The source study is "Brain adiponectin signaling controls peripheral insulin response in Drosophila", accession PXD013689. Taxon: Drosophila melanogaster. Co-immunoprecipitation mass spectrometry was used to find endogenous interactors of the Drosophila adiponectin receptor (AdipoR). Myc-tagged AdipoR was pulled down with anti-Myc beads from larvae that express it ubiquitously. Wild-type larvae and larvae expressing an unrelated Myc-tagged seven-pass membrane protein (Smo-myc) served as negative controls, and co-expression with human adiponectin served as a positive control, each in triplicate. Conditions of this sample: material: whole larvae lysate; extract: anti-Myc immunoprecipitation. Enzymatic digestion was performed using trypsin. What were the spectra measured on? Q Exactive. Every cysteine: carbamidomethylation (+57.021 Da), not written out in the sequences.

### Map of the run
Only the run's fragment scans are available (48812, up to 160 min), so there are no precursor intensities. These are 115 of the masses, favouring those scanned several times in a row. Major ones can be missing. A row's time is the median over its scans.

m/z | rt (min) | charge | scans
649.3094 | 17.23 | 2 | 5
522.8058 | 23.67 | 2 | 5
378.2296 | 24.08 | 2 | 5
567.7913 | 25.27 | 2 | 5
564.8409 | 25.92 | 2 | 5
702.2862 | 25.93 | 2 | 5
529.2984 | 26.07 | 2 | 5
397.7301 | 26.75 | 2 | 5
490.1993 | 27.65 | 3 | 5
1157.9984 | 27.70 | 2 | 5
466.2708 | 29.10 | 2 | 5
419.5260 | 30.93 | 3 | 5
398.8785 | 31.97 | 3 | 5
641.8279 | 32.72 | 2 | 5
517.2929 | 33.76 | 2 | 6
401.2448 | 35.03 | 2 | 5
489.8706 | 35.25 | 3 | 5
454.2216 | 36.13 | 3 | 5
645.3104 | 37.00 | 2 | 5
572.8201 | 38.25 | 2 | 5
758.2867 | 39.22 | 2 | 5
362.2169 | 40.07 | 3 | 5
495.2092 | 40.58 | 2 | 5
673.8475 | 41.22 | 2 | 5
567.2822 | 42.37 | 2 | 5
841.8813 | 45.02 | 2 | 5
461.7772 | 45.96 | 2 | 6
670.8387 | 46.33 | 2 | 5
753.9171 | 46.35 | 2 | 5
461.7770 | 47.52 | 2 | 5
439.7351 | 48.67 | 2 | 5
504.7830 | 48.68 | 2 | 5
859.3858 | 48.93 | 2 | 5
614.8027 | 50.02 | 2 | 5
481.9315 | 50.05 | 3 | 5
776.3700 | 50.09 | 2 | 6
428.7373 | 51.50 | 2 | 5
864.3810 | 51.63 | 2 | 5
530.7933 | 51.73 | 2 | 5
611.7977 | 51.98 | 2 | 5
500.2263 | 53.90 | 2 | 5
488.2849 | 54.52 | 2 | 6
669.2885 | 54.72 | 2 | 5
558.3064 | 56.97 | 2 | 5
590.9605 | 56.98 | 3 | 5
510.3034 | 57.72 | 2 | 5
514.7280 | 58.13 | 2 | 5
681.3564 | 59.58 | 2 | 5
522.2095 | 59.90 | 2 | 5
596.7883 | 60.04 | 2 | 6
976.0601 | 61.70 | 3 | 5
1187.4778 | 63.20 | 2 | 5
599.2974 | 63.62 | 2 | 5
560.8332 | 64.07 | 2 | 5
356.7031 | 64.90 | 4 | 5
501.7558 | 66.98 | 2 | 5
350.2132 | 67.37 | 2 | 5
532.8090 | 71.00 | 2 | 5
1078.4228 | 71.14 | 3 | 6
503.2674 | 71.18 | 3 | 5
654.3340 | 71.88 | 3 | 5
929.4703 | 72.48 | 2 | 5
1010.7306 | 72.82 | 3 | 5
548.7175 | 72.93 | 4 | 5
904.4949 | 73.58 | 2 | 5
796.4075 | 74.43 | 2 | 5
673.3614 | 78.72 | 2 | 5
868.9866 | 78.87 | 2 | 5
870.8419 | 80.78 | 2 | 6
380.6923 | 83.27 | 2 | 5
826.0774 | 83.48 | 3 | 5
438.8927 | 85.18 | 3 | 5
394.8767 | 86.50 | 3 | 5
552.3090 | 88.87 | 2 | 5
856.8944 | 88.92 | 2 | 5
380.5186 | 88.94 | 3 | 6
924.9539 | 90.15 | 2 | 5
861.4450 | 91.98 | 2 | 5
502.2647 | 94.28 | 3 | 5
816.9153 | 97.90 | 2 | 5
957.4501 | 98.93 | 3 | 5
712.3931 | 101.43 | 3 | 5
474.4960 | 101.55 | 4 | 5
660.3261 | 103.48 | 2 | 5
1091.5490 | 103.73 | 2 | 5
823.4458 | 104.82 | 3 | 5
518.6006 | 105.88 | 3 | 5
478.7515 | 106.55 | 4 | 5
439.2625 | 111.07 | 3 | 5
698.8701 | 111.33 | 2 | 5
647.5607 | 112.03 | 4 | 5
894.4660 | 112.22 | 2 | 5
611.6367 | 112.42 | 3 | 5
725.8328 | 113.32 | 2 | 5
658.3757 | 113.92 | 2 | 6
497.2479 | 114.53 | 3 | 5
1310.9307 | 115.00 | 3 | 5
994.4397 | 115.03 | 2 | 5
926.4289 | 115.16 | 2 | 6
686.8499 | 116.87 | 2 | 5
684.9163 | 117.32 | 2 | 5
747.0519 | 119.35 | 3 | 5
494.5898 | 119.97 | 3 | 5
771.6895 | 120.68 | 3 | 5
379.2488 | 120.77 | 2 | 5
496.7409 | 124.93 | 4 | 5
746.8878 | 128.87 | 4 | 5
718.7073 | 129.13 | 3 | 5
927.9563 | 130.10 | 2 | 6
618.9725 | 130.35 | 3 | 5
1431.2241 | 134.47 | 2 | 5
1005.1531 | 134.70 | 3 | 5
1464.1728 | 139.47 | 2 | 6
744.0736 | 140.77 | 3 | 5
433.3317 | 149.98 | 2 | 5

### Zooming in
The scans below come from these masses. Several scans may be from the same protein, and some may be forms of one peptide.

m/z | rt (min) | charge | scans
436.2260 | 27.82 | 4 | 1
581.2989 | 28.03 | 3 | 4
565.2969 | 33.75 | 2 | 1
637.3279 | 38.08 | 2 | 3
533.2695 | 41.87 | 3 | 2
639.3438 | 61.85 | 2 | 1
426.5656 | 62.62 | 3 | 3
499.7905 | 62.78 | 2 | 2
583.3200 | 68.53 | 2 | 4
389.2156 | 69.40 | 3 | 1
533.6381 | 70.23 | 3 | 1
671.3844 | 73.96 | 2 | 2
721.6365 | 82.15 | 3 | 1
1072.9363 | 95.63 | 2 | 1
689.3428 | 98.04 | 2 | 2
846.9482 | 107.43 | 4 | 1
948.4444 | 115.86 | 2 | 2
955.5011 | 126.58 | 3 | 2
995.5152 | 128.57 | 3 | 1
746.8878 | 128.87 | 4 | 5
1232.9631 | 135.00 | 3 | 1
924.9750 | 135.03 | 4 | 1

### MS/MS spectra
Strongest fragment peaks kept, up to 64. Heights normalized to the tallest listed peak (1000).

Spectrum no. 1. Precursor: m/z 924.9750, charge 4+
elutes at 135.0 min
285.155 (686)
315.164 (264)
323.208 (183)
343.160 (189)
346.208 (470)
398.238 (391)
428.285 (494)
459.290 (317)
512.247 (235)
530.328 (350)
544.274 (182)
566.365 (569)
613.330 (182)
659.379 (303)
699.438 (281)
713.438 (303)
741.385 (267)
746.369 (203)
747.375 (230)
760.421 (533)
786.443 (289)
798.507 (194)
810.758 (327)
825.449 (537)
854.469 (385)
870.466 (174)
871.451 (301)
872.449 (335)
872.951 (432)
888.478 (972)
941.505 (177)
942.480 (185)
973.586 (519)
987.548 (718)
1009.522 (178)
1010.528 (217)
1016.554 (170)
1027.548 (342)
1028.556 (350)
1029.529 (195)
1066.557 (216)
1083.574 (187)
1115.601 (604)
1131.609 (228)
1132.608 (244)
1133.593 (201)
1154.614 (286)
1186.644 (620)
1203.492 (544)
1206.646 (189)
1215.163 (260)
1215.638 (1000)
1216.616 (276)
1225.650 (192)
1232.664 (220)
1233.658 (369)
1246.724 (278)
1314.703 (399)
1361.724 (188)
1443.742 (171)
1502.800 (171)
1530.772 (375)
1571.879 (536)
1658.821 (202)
Peptide: NVALSQQLTQAANSAVQATAAQSEQAQVQTEALAQK
Certainty: 99%
Not ruled out: n/a
Peaks accounted for: 285.155 b3, 315.164 internal-ATAA, 346.208 y3, 398.238 b4, 459.290 y4, 530.328 y5, 613.330 b6, 659.379 y6, 741.385 b7, 760.421 y7, 854.469 b8, 870.466 y8-H2O, 871.451 y8-NH3, 872.449 y8-NH3 isotope, 888.478 y8, 942.480 y18-H2O++, 987.548 y9, 1066.557 b10-NH3, 1083.574 b10, 1115.601 y10, 1154.614 b11, 1186.644 y11, 1225.650 b12, 1314.703 y12, 1443.742 y13, 1530.772 y14, 1658.821 y15

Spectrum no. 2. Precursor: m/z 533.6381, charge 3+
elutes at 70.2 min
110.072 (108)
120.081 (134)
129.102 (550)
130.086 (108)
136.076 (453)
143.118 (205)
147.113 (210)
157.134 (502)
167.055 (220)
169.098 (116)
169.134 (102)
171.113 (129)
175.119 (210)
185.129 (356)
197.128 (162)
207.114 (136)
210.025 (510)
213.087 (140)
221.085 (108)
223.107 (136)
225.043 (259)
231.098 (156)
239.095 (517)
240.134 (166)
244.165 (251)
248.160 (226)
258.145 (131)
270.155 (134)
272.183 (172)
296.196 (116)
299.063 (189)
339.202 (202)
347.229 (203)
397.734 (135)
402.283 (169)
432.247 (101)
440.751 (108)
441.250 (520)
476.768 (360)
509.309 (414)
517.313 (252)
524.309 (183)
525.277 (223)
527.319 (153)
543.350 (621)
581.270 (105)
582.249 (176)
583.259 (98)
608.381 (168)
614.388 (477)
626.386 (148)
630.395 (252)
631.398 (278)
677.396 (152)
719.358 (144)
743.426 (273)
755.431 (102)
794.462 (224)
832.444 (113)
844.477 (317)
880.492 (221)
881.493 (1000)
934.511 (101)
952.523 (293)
Peptide: EKVVAVETEAPVVTK
Certainty: 99%
Not ruled out: n/a
Peaks accounted for: 129.102 y1-H2O, 130.086 y1-NH3, 147.113 y1, 240.134 b2-H2O, 248.160 y2, 258.145 b2, 296.196 internal-PVV, 339.202 b3-H2O, 347.229 y3, 509.309 b5-H2O, 527.319 b5, 543.350 y5, 608.381 b6-H2O, 614.388 y6, 626.386 b6, 743.426 y7, 755.431 b7, 844.477 y8
Further peaks fit a co-eluting peptide: LASYLDKVR [z=2] - 175.119 y1, 185.129 b2, 402.283 y3, 517.313 y4, 630.395 y5, 880.492 y7

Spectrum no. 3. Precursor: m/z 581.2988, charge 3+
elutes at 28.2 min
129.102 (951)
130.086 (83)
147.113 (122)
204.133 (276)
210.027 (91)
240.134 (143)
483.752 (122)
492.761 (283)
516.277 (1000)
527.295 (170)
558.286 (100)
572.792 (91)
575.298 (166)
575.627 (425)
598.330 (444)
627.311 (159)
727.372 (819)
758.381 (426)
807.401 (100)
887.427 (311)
Peptide: RPSSVAEKENQPSGAGK
Certainty: 99%
Not ruled out: n/a
Peaks accounted for: 129.102 y1-H2O, 130.086 y1-NH3, 147.113 y1, 204.133 y2, 483.752 b9-H2O++, 492.761 b9++, 516.277 y6, 527.295 b5, 572.792 y11++, 575.298 p-H2O+++, 575.627 p-NH3+++, 598.330 b6, 627.311 y7-NH3, 727.372 b7, 758.381 y8, 887.427 y9

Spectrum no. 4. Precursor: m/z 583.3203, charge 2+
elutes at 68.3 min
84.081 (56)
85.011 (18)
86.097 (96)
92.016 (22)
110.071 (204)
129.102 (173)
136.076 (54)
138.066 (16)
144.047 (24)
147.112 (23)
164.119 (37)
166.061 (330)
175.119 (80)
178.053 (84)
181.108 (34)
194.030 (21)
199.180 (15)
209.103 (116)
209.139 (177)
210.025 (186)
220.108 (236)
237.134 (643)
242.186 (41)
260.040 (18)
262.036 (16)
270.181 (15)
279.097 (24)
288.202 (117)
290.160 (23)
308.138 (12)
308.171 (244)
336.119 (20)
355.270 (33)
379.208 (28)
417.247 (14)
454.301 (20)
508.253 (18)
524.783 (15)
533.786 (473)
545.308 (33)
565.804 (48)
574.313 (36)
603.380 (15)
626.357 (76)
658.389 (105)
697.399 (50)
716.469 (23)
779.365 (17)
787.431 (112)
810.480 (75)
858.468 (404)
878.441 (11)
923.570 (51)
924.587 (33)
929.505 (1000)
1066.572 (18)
Peptide: VHAAELQELR
Certainty: 99%
Not ruled out: n/a
Peaks accounted for: 86.097 immonium L/I, 110.071 immonium H, 175.119 y1, 181.108 internal-HA-CO, 209.103 internal-HA, 209.139 a2, 237.134 b2, 288.202 y2, 290.160 b3-H2O, 308.171 b3, 379.208 b4, 417.247 y3, 508.253 b5, 524.783 y9-H2O++, 533.786 y9++, 545.308 y4, 574.313 p-H2O++, 658.389 y5, 787.431 y6, 858.468 y7, 878.441 b8, 929.505 y8, 1066.572 y9
Further peaks fit a co-eluting peptide: IKIIAPPERK [z=2] - 147.112 y1, 242.186 b2, 355.270 b3, 697.399 y6, 810.480 y7, 923.570 y8

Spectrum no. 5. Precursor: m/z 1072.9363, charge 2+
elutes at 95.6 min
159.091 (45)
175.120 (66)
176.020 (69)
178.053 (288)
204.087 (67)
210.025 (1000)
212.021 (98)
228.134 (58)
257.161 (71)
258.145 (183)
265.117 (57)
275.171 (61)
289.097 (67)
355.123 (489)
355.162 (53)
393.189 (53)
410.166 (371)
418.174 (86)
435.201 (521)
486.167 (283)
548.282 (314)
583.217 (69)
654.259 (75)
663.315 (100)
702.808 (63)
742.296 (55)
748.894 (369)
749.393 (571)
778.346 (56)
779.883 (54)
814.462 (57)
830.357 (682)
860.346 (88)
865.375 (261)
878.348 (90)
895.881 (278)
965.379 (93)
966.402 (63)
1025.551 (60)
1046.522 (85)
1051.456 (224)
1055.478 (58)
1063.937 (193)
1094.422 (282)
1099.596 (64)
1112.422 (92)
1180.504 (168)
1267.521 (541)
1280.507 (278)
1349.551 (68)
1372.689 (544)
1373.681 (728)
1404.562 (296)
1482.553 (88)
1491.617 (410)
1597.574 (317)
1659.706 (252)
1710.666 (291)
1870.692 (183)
Peptide: (-17.03)-QQDMPASHSEWSDDICQK
Certainty: 99%
Not ruled out: n/a
Peaks accounted for: 159.091 immonium W, 257.161 y2-H2O, 258.145 y2-NH3, 275.171 y2, 289.097 internal-CQ, 355.123 b3, 393.189 internal-PASH, 418.174 y3-NH3, 435.201 y3, 486.167 b4, 548.282 y4, 583.217 b5, 654.259 b6, 663.315 y5, 702.808 y11++, 778.346 y6, 830.357 y14++, 860.346 b8-H2O, 865.375 y7, 878.348 b8, 895.881 y15++, 965.379 b9, 1051.456 y8, 1063.937 p-H2O++, 1094.422 b10, 1180.504 y9, 1267.521 y10, 1280.507 b11, 1404.562 y11, 1482.553 b13, 1491.617 y12, 1597.574 b14, 1659.706 y14, 1710.666 b15, 1870.692 b16

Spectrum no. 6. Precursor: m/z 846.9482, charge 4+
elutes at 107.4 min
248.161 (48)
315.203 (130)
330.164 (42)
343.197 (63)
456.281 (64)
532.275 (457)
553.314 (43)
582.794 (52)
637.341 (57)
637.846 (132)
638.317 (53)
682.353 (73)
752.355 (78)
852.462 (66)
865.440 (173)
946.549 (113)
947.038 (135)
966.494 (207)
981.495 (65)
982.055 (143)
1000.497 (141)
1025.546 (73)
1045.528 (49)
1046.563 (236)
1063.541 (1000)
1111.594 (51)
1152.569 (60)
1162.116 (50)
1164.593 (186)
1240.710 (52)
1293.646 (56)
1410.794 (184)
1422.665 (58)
Peptide: TAGILVNKNETVAVKPAANAEETPTLNNFETK
Certainty: 90%
Not ruled out: n/a
Peaks accounted for: 248.161 y2, 315.203 a4, 330.164 internal-ETV, 343.197 b4, 456.281 b5, 532.275 y9++, 582.794 y10++, 638.317 y5, 752.355 y6, 865.440 y7, 946.549 b19++, 966.494 y8, 982.055 b20++, 1045.528 y9-H2O, 1046.563 b21++, 1063.541 y9, 1164.593 y10, 1240.710 b12, 1293.646 y11, 1410.794 b14, 1422.665 y12

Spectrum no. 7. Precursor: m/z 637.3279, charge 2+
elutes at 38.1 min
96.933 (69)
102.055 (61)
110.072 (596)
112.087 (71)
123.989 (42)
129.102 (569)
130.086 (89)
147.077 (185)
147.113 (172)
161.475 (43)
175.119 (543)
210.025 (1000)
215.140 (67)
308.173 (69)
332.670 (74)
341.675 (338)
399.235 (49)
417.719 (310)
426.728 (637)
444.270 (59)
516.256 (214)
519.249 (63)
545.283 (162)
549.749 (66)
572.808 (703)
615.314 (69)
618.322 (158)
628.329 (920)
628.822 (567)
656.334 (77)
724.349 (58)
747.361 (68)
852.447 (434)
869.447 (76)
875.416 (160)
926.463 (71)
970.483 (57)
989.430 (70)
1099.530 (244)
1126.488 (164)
Peptide: ELRQEVNTER
Certainty: 99%
Not ruled out: n/a
Peaks accounted for: 102.055 a1, 112.087 immonium R-NH3, 175.119 y1, 215.140 a2, 399.235 b3, 516.256 y8++, 519.249 y4, 572.808 y9++, 618.322 y5, 628.329 p-H2O++, 628.822 p-NH3++, 656.334 b5, 747.361 y6, 869.447 b7, 875.416 y7, 970.483 b8, 1099.530 b9

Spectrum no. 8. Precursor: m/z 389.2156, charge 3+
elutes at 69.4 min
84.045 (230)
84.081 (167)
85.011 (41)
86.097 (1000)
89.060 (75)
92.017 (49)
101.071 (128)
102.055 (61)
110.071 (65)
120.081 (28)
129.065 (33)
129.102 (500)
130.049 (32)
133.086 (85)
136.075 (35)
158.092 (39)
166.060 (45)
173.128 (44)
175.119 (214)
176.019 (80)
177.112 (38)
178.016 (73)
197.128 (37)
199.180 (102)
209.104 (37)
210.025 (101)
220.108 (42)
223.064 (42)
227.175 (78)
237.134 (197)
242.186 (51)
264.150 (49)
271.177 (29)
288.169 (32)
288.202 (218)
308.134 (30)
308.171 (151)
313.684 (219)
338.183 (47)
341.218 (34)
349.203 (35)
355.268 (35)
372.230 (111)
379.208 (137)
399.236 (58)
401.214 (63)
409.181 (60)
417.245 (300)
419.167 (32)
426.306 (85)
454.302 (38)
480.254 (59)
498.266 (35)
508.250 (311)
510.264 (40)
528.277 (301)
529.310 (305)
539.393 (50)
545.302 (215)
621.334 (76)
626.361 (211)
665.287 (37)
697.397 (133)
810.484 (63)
The same neutral mass as scan 4, in a different charge state. Recurring here: that scan's b2, b3, b4, b5, y1, y2, y3 and y4.
Peptide: VHAAELQELR
Certainty: 99%
Not ruled out: n/a
Peaks accounted for: 84.045 immonium E-H2O, 86.097 immonium L/I, 101.071 immonium Q, 102.055 immonium E, 110.071 immonium H, 158.092 y1-NH3, 175.119 y1, 209.104 internal-HA, 237.134 b2, 264.150 y4-H2O++, 271.177 y2-NH3, 288.202 y2, 308.171 b3, 379.208 b4, 399.236 y3-H2O, 409.181 internal-HAAE, 417.245 y3, 480.254 a5, 508.250 b5, 528.277 y4-NH3, 545.302 y4, 621.334 b6
Further peaks fit a co-eluting peptide: IKIIAPPERK [z=3] - 242.186 b2, 355.268 b3, 529.310 y4, 539.393 b5, 626.361 y5, 697.397 y6, 810.484 y7

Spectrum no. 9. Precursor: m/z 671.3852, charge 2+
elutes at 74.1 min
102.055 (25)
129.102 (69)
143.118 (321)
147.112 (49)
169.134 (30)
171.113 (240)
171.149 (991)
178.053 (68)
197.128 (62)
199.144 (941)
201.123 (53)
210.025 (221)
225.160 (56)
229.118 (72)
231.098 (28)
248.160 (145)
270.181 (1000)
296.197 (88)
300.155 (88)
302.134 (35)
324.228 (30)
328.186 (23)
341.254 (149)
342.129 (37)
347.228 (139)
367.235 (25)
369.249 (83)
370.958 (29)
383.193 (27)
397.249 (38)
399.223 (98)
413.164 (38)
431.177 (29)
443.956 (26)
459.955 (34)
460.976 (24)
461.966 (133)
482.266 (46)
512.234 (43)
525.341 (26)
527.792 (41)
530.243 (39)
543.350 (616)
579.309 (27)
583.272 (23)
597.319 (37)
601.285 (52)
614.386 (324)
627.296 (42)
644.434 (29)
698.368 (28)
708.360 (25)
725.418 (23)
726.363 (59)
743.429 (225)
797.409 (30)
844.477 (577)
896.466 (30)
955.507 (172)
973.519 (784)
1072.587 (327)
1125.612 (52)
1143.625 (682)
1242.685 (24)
Relative to scan 2, the neutral mass is about 257.14 Da lighter. Shared peaks include that scan's y1, y2, y3, y5, y6, y7 and y8. Shifted by that mass: that scan's b5 to 270.181 (b3 here), b6 to 369.249 (b4 here).
Peptide: VVAVETEAPVVTK
Certainty: 99%
Not ruled out: n/a
Peaks accounted for: 102.055 immonium E, 129.102 y1-H2O, 143.118 internal-VA-CO, 147.112 y1, 169.134 internal-PV-CO, 171.113 internal-VA, 171.149 a2, 197.128 internal-PV, 199.144 b2, 201.123 internal-VT, 229.118 internal-VE, 231.098 internal-ET, 248.160 y2, 270.181 b3, 296.197 internal-PVV, 300.155 internal-AVE, 302.134 internal-TEA, 341.254 a4, 347.228 y3, 367.235 internal-APVV, 369.249 b4, 399.223 internal-VAVE, 431.177 internal-ETEA, 525.341 y5-H2O, 527.792 y10-H2O++, 543.350 y5, 614.386 y6, 725.418 y7-H2O, 743.429 y7, 844.477 y8, 896.466 b9, 955.507 y9-H2O, 973.519 y9, 1072.587 y10, 1125.612 y11-H2O, 1143.625 y11, 1242.685 y12

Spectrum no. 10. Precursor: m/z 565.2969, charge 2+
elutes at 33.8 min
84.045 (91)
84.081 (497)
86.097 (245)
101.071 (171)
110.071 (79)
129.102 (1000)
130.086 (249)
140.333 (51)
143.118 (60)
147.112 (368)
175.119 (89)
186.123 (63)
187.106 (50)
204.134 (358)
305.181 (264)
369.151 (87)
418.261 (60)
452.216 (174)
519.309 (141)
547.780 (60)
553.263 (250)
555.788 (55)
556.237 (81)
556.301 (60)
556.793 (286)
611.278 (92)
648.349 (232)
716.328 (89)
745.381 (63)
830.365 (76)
Peptide: (-17.03)-QNQKETLTGK
Certainty: 99%
Not ruled out: n/a
Peaks accounted for: 84.045 a1, 84.081 immonium K-NH3, 86.097 immonium L/I, 101.071 immonium Q, 129.102 y1-H2O, 130.086 y1-NH3, 147.112 y1, 186.123 y2-H2O, 187.106 y2-NH3, 204.134 y2, 305.181 y3, 418.261 y4, 519.309 y5, 611.278 b5, 648.349 y6

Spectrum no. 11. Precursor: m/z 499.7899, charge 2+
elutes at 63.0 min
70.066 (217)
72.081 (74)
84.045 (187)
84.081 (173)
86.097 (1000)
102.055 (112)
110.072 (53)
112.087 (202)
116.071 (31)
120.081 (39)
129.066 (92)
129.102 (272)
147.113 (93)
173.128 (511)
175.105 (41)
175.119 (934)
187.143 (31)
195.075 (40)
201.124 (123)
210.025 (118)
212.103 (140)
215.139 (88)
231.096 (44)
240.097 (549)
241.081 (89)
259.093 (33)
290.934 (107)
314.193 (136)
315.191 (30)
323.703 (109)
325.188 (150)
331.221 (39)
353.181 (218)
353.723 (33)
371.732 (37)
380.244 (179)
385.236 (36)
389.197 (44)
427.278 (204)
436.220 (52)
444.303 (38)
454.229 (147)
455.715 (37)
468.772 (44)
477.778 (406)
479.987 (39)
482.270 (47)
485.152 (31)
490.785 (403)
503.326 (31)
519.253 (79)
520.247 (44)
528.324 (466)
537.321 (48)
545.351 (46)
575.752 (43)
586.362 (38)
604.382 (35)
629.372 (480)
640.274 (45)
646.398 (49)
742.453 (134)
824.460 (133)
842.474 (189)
Peptide: (-17.03)-QQLTTLRR
Certainty: 99%
Not ruled out: n/a
Peaks accounted for: 84.045 a1, 86.097 immonium L/I, 112.087 immonium R-NH3, 175.119 y1, 187.143 internal-LT-CO, 212.103 a2, 215.139 internal-LT, 240.097 b2, 314.193 y2-NH3, 315.191 y5-NH3++, 323.703 y5++, 325.188 a3, 331.221 y2, 353.181 b3, 371.732 y6-NH3++, 380.244 y6++, 427.278 y3-NH3, 436.220 b4-H2O, 444.303 y3, 454.229 b4, 490.785 p-H2O++, 528.324 y4-NH3, 545.351 y4, 629.372 y5-NH3, 646.398 y5, 742.453 y6-NH3, 824.460 b7

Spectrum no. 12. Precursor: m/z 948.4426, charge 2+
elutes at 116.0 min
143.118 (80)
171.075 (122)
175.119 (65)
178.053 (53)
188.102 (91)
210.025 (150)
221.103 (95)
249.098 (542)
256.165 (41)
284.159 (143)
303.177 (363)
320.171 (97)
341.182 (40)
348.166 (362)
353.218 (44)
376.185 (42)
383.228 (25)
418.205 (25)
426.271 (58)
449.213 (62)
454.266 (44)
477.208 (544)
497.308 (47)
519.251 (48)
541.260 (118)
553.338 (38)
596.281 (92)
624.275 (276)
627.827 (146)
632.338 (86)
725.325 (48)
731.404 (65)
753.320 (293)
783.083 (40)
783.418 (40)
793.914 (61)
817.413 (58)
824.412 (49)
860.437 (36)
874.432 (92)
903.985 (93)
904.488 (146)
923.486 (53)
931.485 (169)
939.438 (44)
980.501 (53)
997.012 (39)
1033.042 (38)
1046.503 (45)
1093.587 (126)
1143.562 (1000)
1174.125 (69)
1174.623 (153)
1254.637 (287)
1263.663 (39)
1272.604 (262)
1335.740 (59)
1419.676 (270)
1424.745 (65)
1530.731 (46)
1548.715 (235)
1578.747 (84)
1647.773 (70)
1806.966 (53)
Peptide: (-17.03)-QHVEFEPDAEVLTDQR
Certainty: 99%
Not ruled out: n/a
Peaks accounted for: 175.119 y1, 221.103 a2, 249.098 b2, 303.177 y2, 320.171 a3, 348.166 b3, 376.185 internal-VEF, 418.205 y3, 449.213 a4, 477.208 b4, 519.251 y4, 596.281 a5, 624.275 b5, 632.338 y5, 725.325 a6, 731.404 y6, 753.320 b6, 931.485 y8, 939.438 p-H2O++, 1046.503 y9, 1143.562 y10, 1272.604 y11, 1419.676 y12, 1548.715 y13, 1647.773 y14

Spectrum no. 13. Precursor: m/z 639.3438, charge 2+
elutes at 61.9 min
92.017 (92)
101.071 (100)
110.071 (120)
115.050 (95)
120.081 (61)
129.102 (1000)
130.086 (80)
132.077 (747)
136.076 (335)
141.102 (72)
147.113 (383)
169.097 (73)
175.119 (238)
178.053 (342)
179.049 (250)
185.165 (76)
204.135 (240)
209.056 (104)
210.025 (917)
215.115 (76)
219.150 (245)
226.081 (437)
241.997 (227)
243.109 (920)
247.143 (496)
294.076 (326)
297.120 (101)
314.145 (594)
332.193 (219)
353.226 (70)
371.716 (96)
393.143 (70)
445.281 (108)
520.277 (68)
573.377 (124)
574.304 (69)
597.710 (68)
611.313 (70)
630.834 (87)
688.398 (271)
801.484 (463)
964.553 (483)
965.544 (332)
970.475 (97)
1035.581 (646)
Peptide: NQAYIDKLQGK
Certainty: 99%
Not ruled out: n/a
Peaks accounted for: 101.071 immonium Q, 129.102 y1-H2O, 130.086 y1-NH3, 136.076 immonium Y, 147.113 y1, 204.135 y2, 215.115 a2, 226.081 b2-NH3, 243.109 b2, 297.120 b3-NH3, 314.145 b3, 332.193 y3, 445.281 y4, 520.277 internal-YIDK, 573.377 y5, 630.834 p-NH3++, 688.398 y6, 801.484 y7, 964.553 y8, 1035.581 y9

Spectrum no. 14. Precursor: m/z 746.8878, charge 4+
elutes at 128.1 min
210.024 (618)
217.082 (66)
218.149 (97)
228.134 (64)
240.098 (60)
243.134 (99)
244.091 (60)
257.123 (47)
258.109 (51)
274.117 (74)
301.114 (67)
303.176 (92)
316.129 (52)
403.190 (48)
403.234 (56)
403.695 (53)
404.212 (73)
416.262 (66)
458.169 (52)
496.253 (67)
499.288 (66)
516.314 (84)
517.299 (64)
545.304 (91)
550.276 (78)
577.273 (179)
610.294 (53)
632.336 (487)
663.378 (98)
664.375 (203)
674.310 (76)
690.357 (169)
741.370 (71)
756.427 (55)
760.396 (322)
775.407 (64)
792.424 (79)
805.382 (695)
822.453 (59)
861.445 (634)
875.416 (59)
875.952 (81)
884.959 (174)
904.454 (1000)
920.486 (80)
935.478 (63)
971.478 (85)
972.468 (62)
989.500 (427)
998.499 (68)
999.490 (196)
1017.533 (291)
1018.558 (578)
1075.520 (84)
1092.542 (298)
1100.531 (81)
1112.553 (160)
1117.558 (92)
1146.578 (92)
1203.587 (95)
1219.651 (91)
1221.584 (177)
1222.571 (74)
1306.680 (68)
Peptide: KQLEAENADLKQELSAVQQTQSELQR
Certainty: 90%
Not ruled out: n/a
Peaks accounted for: 301.114 internal-NAD, 303.176 y2, 416.262 y3, 499.288 b4, 545.304 y4, 550.276 y9-H2O++, 632.336 y5, 760.396 y6, 861.445 y7, 875.952 b16-H2O++, 884.959 b16++, 972.468 y8-NH3, 989.500 y8, 1100.531 y9-NH3, 1112.553 b10, 1117.558 y9

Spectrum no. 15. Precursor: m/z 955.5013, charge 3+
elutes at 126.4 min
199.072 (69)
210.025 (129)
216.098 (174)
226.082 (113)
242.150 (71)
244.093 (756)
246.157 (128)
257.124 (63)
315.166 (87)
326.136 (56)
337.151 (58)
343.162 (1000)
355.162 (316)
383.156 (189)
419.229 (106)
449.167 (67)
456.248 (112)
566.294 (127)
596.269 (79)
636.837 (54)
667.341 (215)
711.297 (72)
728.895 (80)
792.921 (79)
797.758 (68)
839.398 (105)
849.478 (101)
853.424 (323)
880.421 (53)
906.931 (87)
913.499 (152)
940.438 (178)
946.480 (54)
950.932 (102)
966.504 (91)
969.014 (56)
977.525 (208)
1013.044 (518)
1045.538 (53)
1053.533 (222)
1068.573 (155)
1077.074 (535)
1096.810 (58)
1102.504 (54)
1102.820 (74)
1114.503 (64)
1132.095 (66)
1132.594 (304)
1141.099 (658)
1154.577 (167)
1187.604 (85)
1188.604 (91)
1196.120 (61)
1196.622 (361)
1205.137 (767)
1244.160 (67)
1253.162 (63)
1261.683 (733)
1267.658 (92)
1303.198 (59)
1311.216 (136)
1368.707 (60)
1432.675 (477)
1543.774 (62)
Peptide: NEVIQQQAQQLQALELQREELEAR
Certainty: 99%
Not ruled out: n/a
Peaks accounted for: 216.098 a2, 226.082 b2-H2O, 242.150 internal-IQ, 244.093 b2, 246.157 y2, 257.124 internal-QQ, 315.166 a3, 326.136 b3-NH3, 343.162 b3, 456.248 b4, 566.294 b5-H2O, 636.837 y10++, 728.895 y12++, 792.921 y13++, 849.478 y14++, 913.499 y15++, 969.014 y16-NH3++, 977.525 y16++, 1013.044 y17++, 1068.573 y18-NH3++, 1077.074 y18++, 1132.095 y19-H2O++, 1132.594 y19-NH3++, 1141.099 y19++, 1196.120 y20-H2O++, 1196.622 y20-NH3++, 1205.137 y20++, 1253.162 y21-NH3++, 1261.683 y21++, 1311.216 y22++, 1368.707 y11-NH3

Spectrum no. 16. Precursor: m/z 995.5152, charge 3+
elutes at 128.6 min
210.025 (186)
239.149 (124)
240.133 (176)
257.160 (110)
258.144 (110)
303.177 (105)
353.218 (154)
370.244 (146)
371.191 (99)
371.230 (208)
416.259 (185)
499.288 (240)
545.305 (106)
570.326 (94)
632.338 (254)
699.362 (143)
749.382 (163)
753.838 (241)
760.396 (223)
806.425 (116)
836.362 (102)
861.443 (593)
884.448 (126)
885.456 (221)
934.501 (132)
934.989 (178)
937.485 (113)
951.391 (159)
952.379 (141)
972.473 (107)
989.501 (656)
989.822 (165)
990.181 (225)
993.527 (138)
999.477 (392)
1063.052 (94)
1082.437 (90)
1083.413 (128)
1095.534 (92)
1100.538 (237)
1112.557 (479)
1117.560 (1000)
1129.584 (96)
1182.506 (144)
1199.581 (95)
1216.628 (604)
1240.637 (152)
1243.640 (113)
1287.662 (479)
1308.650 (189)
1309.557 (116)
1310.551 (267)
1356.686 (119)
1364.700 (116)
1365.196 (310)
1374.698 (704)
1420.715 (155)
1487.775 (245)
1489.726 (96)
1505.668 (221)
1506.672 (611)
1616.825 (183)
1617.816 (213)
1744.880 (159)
The same neutral mass as scan 14, in a different charge state and at about the same time. The peaks in common include that scan's y2, y3, y4, y5, y6, y7, y8 and y9.
Peptide: KQLEAENADLKQELSAVQQTQSELQR
Certainty: 99%
Not ruled out: n/a
Peaks accounted for: 239.149 b2-H2O, 240.133 b2-NH3, 257.160 b2, 258.144 internal-SAV, 303.177 y2, 353.218 b3-NH3, 370.244 b3, 371.191 internal-QLE, 371.230 internal-LSAV, 416.259 y3, 499.288 b4, 545.305 y4, 570.326 b5, 632.338 y5, 699.362 b6, 749.382 b13++, 760.396 y6, 861.443 y7, 884.448 b8, 934.501 b17++, 972.473 y8-NH3, 989.501 y8, 993.527 y17++, 999.477 b9, 1095.534 b10-NH3, 1100.538 y9-NH3, 1112.557 b10, 1117.560 y9, 1216.628 y10, 1243.640 y22++, 1287.662 y11, 1356.686 y12-H2O, 1364.700 y24++, 1365.196 y24++ isotope, 1374.698 y12, 1487.775 y13, 1616.825 y14, 1617.816 y14 isotope, 1744.880 y15

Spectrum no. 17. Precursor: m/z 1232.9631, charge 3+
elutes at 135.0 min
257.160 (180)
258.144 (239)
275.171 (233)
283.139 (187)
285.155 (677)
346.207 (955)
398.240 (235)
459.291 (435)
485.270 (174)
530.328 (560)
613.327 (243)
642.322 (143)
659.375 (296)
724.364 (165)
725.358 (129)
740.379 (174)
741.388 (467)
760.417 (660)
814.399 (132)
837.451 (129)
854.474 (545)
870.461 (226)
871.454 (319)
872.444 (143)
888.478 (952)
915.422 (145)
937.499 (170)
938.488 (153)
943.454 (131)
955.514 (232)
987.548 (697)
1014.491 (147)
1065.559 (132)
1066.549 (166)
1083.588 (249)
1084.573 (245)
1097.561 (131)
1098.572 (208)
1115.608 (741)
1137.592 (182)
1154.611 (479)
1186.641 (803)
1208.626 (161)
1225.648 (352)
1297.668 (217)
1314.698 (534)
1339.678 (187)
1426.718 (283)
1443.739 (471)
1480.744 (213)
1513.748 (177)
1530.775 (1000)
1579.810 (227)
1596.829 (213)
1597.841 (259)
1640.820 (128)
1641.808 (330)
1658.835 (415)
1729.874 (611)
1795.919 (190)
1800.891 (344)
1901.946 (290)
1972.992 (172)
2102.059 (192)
The same neutral mass as scan 1, in a different charge state and at about the same time. The peaks in common include scan 1's y8, y9, y10, y11, y12, y13, y14 and y15.
Peptide: NVALSQQLTQAANSAVQATAAQSEQAQVQTEALAQK
Certainty: 99%
Not ruled out: n/a
Peaks accounted for: 257.160 a3, 258.144 y2-NH3, 275.171 y2, 285.155 b3, 346.207 y3, 398.240 b4, 459.291 y4, 485.270 b5, 530.328 y5, 613.327 b6, 659.375 y6, 724.364 b7-NH3, 741.388 b7, 760.417 y7, 837.451 b8-NH3, 854.474 b8, 870.461 y8-H2O, 871.454 y8-NH3, 888.478 y8, 937.499 b9-H2O, 938.488 b9-NH3, 955.514 b9, 987.548 y9, 1065.559 b10-H2O, 1066.549 b10-NH3, 1083.588 b10, 1098.572 y10-NH3, 1115.608 y10, 1137.592 b11-NH3, 1154.611 b11, 1186.641 y11, 1208.626 b12-NH3, 1225.648 b12, 1297.668 y12-NH3, 1314.698 y12, 1339.678 b13, 1426.718 b14, 1443.739 y13, 1480.744 b15-NH3, 1513.748 y14-NH3, 1530.775 y14, 1579.810 b16-NH3, 1596.829 b16, 1597.841 b16 isotope, 1640.820 y15-H2O, 1641.808 y15-NH3, 1658.835 y15, 1729.874 y16, 1795.919 b18, 1800.891 y17, 1901.946 y18, 1972.992 y19

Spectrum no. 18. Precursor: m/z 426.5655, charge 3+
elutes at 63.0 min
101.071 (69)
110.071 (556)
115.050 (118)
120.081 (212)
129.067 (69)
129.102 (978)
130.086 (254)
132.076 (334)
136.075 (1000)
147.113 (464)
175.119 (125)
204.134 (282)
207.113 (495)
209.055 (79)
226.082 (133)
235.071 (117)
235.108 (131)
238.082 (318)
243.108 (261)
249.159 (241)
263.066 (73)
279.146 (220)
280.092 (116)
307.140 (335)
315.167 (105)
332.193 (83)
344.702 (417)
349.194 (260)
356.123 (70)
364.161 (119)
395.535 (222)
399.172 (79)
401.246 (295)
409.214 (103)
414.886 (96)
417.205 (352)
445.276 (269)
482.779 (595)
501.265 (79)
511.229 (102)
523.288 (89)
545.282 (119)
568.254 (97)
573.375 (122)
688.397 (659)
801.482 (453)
Same neutral mass as scan 13, at another charge. Shared peaks include that scan's b2, y1, y2, y3, y4, y5, y6 and y7.
Peptide: NQAYIDKLQGK
Certainty: 99%
Not ruled out: n/a
Peaks accounted for: 101.071 immonium Q, 129.102 y1-H2O, 130.086 y1-NH3, 136.075 immonium Y, 147.113 y1, 204.134 y2, 207.113 internal-AY-CO, 226.082 b2-NH3, 235.108 internal-AY, 243.108 b2, 315.167 y3-NH3, 332.193 y3, 344.702 y6++, 401.246 y7++, 417.205 b7++, 445.276 y4, 482.779 y8++, 573.375 y5, 688.397 y6, 801.482 y7

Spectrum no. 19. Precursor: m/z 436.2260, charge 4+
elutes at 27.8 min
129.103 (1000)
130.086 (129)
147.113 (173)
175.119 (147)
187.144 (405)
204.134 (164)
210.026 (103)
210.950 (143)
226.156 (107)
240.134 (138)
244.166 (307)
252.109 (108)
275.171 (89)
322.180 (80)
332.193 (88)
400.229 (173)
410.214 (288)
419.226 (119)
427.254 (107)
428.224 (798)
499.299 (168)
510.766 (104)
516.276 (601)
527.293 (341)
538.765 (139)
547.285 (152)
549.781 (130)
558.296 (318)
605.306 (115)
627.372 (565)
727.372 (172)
Same neutral mass as scan 3, in a different charge state and at about the same time. Shared peaks include scan 3's b5, b7, y1, y2 and y6.
Peptide: RPSSVAEKENQPSGAGK
Certainty: 99%
Not ruled out: n/a
Peaks accounted for: 129.103 y1-H2O, 130.086 y1-NH3, 147.113 y1, 204.134 y2, 275.171 y3, 332.193 y4, 400.229 a4, 410.214 b4-H2O, 419.226 y5, 428.224 b4, 499.299 a5, 516.276 y6, 527.293 b5, 549.781 b10++, 727.372 b7

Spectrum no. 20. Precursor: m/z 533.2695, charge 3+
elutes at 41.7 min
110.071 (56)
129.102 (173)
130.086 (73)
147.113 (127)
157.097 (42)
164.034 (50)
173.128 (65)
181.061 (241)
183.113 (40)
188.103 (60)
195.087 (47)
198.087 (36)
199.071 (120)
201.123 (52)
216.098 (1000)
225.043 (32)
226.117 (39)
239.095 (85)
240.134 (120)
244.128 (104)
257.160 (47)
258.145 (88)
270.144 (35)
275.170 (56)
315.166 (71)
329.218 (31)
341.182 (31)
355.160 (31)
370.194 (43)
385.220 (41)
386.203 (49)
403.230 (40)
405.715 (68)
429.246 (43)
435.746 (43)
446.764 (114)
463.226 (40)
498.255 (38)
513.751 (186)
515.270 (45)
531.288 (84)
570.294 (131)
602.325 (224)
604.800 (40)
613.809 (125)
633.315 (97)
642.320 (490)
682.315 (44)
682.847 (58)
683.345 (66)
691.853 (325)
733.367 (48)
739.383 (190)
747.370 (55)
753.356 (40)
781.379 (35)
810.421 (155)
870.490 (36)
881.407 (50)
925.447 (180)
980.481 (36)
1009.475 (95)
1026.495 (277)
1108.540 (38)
Peptide: SQVGSLTDAHAQQQK
Certainty: 99%
Not ruled out: n/a
Peaks accounted for: 110.071 immonium H, 129.102 y1-H2O, 130.086 y1-NH3, 147.113 y1, 157.097 internal-VG, 173.128 internal-SL-CO, 183.113 internal-SL-H2O, 188.103 a2, 198.087 b2-H2O, 199.071 b2-NH3, 201.123 internal-SL, 216.098 b2, 226.117 internal-VGS-H2O, 244.128 internal-VGS, 257.160 y2-H2O, 258.145 y2-NH3, 275.170 y2, 315.166 b3, 355.160 b4-NH3, 370.194 y6++, 385.220 y3-H2O, 386.203 y3-NH3, 403.230 y3, 405.715 y7++, 463.226 y8++, 513.751 y9++, 531.288 y4, 570.294 y10++, 602.325 y5, 604.800 y11-H2O++, 613.809 y11++, 633.315 y12-H2O++, 642.320 y12++, 682.847 y13-H2O++, 683.345 y13-NH3++, 691.853 y13++, 739.383 y6, 747.370 y14-NH3++, 810.421 y7, 925.447 y8, 1009.475 y9-NH3, 1026.495 y9

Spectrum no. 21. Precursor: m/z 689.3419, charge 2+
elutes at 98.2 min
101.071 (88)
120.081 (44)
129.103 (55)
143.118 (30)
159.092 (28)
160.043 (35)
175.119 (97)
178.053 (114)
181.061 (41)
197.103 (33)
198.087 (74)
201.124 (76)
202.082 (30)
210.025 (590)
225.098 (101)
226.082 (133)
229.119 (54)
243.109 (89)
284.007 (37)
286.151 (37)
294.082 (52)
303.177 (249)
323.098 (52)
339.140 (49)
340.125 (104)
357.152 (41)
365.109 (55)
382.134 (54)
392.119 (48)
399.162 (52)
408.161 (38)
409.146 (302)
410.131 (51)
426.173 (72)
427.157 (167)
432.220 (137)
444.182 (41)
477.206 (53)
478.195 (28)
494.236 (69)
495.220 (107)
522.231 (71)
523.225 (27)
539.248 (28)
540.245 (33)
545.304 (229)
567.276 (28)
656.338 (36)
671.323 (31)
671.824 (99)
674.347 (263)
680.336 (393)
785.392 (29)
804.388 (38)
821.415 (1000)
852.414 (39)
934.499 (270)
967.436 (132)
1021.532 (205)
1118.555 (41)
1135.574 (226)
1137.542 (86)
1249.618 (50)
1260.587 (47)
Peptide: QNNSIFELEQR
Certainty: 99%
Not ruled out: n/a
Peaks accounted for: 101.071 a1, 120.081 immonium F, 175.119 y1, 201.124 internal-SI, 202.082 internal-NS, 225.098 b2-H2O, 226.082 b2-NH3, 243.109 b2, 286.151 y2-NH3, 303.177 y2, 339.140 b3-H2O, 340.125 b3-NH3, 357.152 b3, 426.173 b4-H2O, 427.157 b4-NH3, 432.220 y3, 444.182 b4, 540.245 b5-NH3, 545.304 y4, 656.338 y5-H2O, 674.347 y5, 680.336 p-H2O++, 804.388 y6-NH3, 821.415 y6, 934.499 y7, 1021.532 y8, 1118.555 y9-NH3, 1135.574 y9, 1249.618 y10

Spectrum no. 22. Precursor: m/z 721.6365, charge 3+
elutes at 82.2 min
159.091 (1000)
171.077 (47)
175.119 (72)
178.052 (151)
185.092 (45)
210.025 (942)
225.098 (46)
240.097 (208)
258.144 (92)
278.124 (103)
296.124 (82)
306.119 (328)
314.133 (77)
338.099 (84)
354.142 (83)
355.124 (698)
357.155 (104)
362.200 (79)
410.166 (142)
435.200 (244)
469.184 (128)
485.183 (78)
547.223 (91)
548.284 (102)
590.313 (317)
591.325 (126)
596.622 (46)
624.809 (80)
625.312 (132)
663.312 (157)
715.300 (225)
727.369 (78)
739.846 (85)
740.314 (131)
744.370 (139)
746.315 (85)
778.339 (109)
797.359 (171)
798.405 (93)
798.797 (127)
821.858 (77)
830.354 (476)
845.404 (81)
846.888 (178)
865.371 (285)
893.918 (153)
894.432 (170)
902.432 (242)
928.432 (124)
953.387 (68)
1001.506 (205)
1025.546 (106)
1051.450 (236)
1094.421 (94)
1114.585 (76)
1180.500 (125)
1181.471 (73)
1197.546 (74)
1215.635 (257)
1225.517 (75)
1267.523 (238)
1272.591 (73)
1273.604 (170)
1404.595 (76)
Peptide: QQDMPASHSEWSDDICQK selected as M+1
Certainty: 99%
Not ruled out: n/a
Peaks accounted for: 159.091 immonium W, 225.098 internal-SH, 240.097 b2-NH3, 258.144 y2-NH3, 354.142 b3-H2O, 355.124 b3-NH3, 435.200 y3, 485.183 b4-H2O, 547.223 b10-H2O++, 548.284 y4, 663.312 y5, 715.300 p-H2O+++, 746.315 y12++, 778.339 y6, 798.797 b14-H2O++, 830.354 y14++, 865.371 y7, 953.387 y16++, 1051.450 y8, 1094.421 b10-NH3, 1180.500 y9, 1267.523 y10, 1404.595 y11

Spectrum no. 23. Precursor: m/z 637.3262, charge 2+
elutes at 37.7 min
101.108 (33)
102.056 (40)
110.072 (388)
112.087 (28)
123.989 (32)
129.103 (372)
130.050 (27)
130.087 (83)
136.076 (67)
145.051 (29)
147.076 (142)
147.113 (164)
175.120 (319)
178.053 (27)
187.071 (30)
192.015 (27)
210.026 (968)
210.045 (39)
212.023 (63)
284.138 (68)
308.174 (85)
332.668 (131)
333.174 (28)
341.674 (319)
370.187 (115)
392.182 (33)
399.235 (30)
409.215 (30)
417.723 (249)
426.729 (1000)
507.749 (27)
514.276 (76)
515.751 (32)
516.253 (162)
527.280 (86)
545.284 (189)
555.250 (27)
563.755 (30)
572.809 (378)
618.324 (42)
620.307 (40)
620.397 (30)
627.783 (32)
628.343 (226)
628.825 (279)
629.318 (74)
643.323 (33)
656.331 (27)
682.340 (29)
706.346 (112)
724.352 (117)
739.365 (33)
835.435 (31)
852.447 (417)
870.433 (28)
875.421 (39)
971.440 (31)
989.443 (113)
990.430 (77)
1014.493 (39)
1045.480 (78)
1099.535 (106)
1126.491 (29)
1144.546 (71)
Same precursor as scan 7 and at about the same time. Recurring here: scan 7's b3, b5, b9, y1, y5, y7 and y9++.
Peptide: ELRQEVNTER
Certainty: 85%
Not ruled out: n/a
Peaks accounted for: 102.056 a1, 112.087 immonium R-NH3, 175.120 y1, 399.235 b3, 507.749 y8-NH3++, 572.809 y9++, 618.324 y5, 628.343 a5, 628.825 p-NH3++, 656.331 b5, 875.421 y7, 1014.493 y8-NH3, 1099.535 b9

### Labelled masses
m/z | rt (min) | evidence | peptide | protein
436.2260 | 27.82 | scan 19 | RPSSVAEKENQPSGAGK | alt
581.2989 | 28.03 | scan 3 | RPSSVAEKENQPSGAGK | alt
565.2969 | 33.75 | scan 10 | (-17.03)-QNQKETLTGK | alt
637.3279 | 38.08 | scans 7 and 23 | ELRQEVNTER | alt
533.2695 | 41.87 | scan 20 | SQVGSLTDAHAQQQK | alt
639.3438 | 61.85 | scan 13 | NQAYIDKLQGK | alt
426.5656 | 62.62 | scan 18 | NQAYIDKLQGK | alt
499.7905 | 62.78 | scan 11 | (-17.03)-QQLTTLRR | alt
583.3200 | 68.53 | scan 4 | VHAAELQELR | alt
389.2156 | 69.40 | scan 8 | VHAAELQELR | alt
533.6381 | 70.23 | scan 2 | EKVVAVETEAPVVTK | alt
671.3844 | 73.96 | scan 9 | VVAVETEAPVVTK | alt
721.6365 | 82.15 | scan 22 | QQDMPASHSEWSDDICQK selected as M+1 | alt
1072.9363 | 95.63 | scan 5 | (-17.03)-QQDMPASHSEWSDDICQK | alt
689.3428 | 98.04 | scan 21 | QNNSIFELEQR | alt
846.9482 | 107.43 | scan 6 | TAGILVNKNETVAVKPAANAEETPTLNNFETK | alt
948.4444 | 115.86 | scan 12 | (-17.03)-QHVEFEPDAEVLTDQR | alt
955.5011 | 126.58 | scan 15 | NEVIQQQAQQLQALELQREELEAR | alt
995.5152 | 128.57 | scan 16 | KQLEAENADLKQELSAVQQTQSELQR | alt
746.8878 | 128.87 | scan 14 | KQLEAENADLKQELSAVQQTQSELQR | alt
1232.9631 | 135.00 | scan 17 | NVALSQQLTQAANSAVQATAAQSEQAQVQTEALAQK | alt
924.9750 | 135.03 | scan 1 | NVALSQQLTQAANSAVQATAAQSEQAQVQTEALAQK | alt

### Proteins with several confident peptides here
- Scans 1, 2, 3, 4, 5, 6, 7, 8, 9, 10, 11, 12, 13, 14, 15, 16, 17, 18, 19, 20, 21, 22 and 23: 16 peptides of Aluminum tubes, isoform G (alt, Q960Y8). These scans cover residues 111-143, 157-188, 227-241, 275-284, 331-348, 376-385, 392-402, 425-432, 473-543, 553-588 and 597-611 of its 874 residues.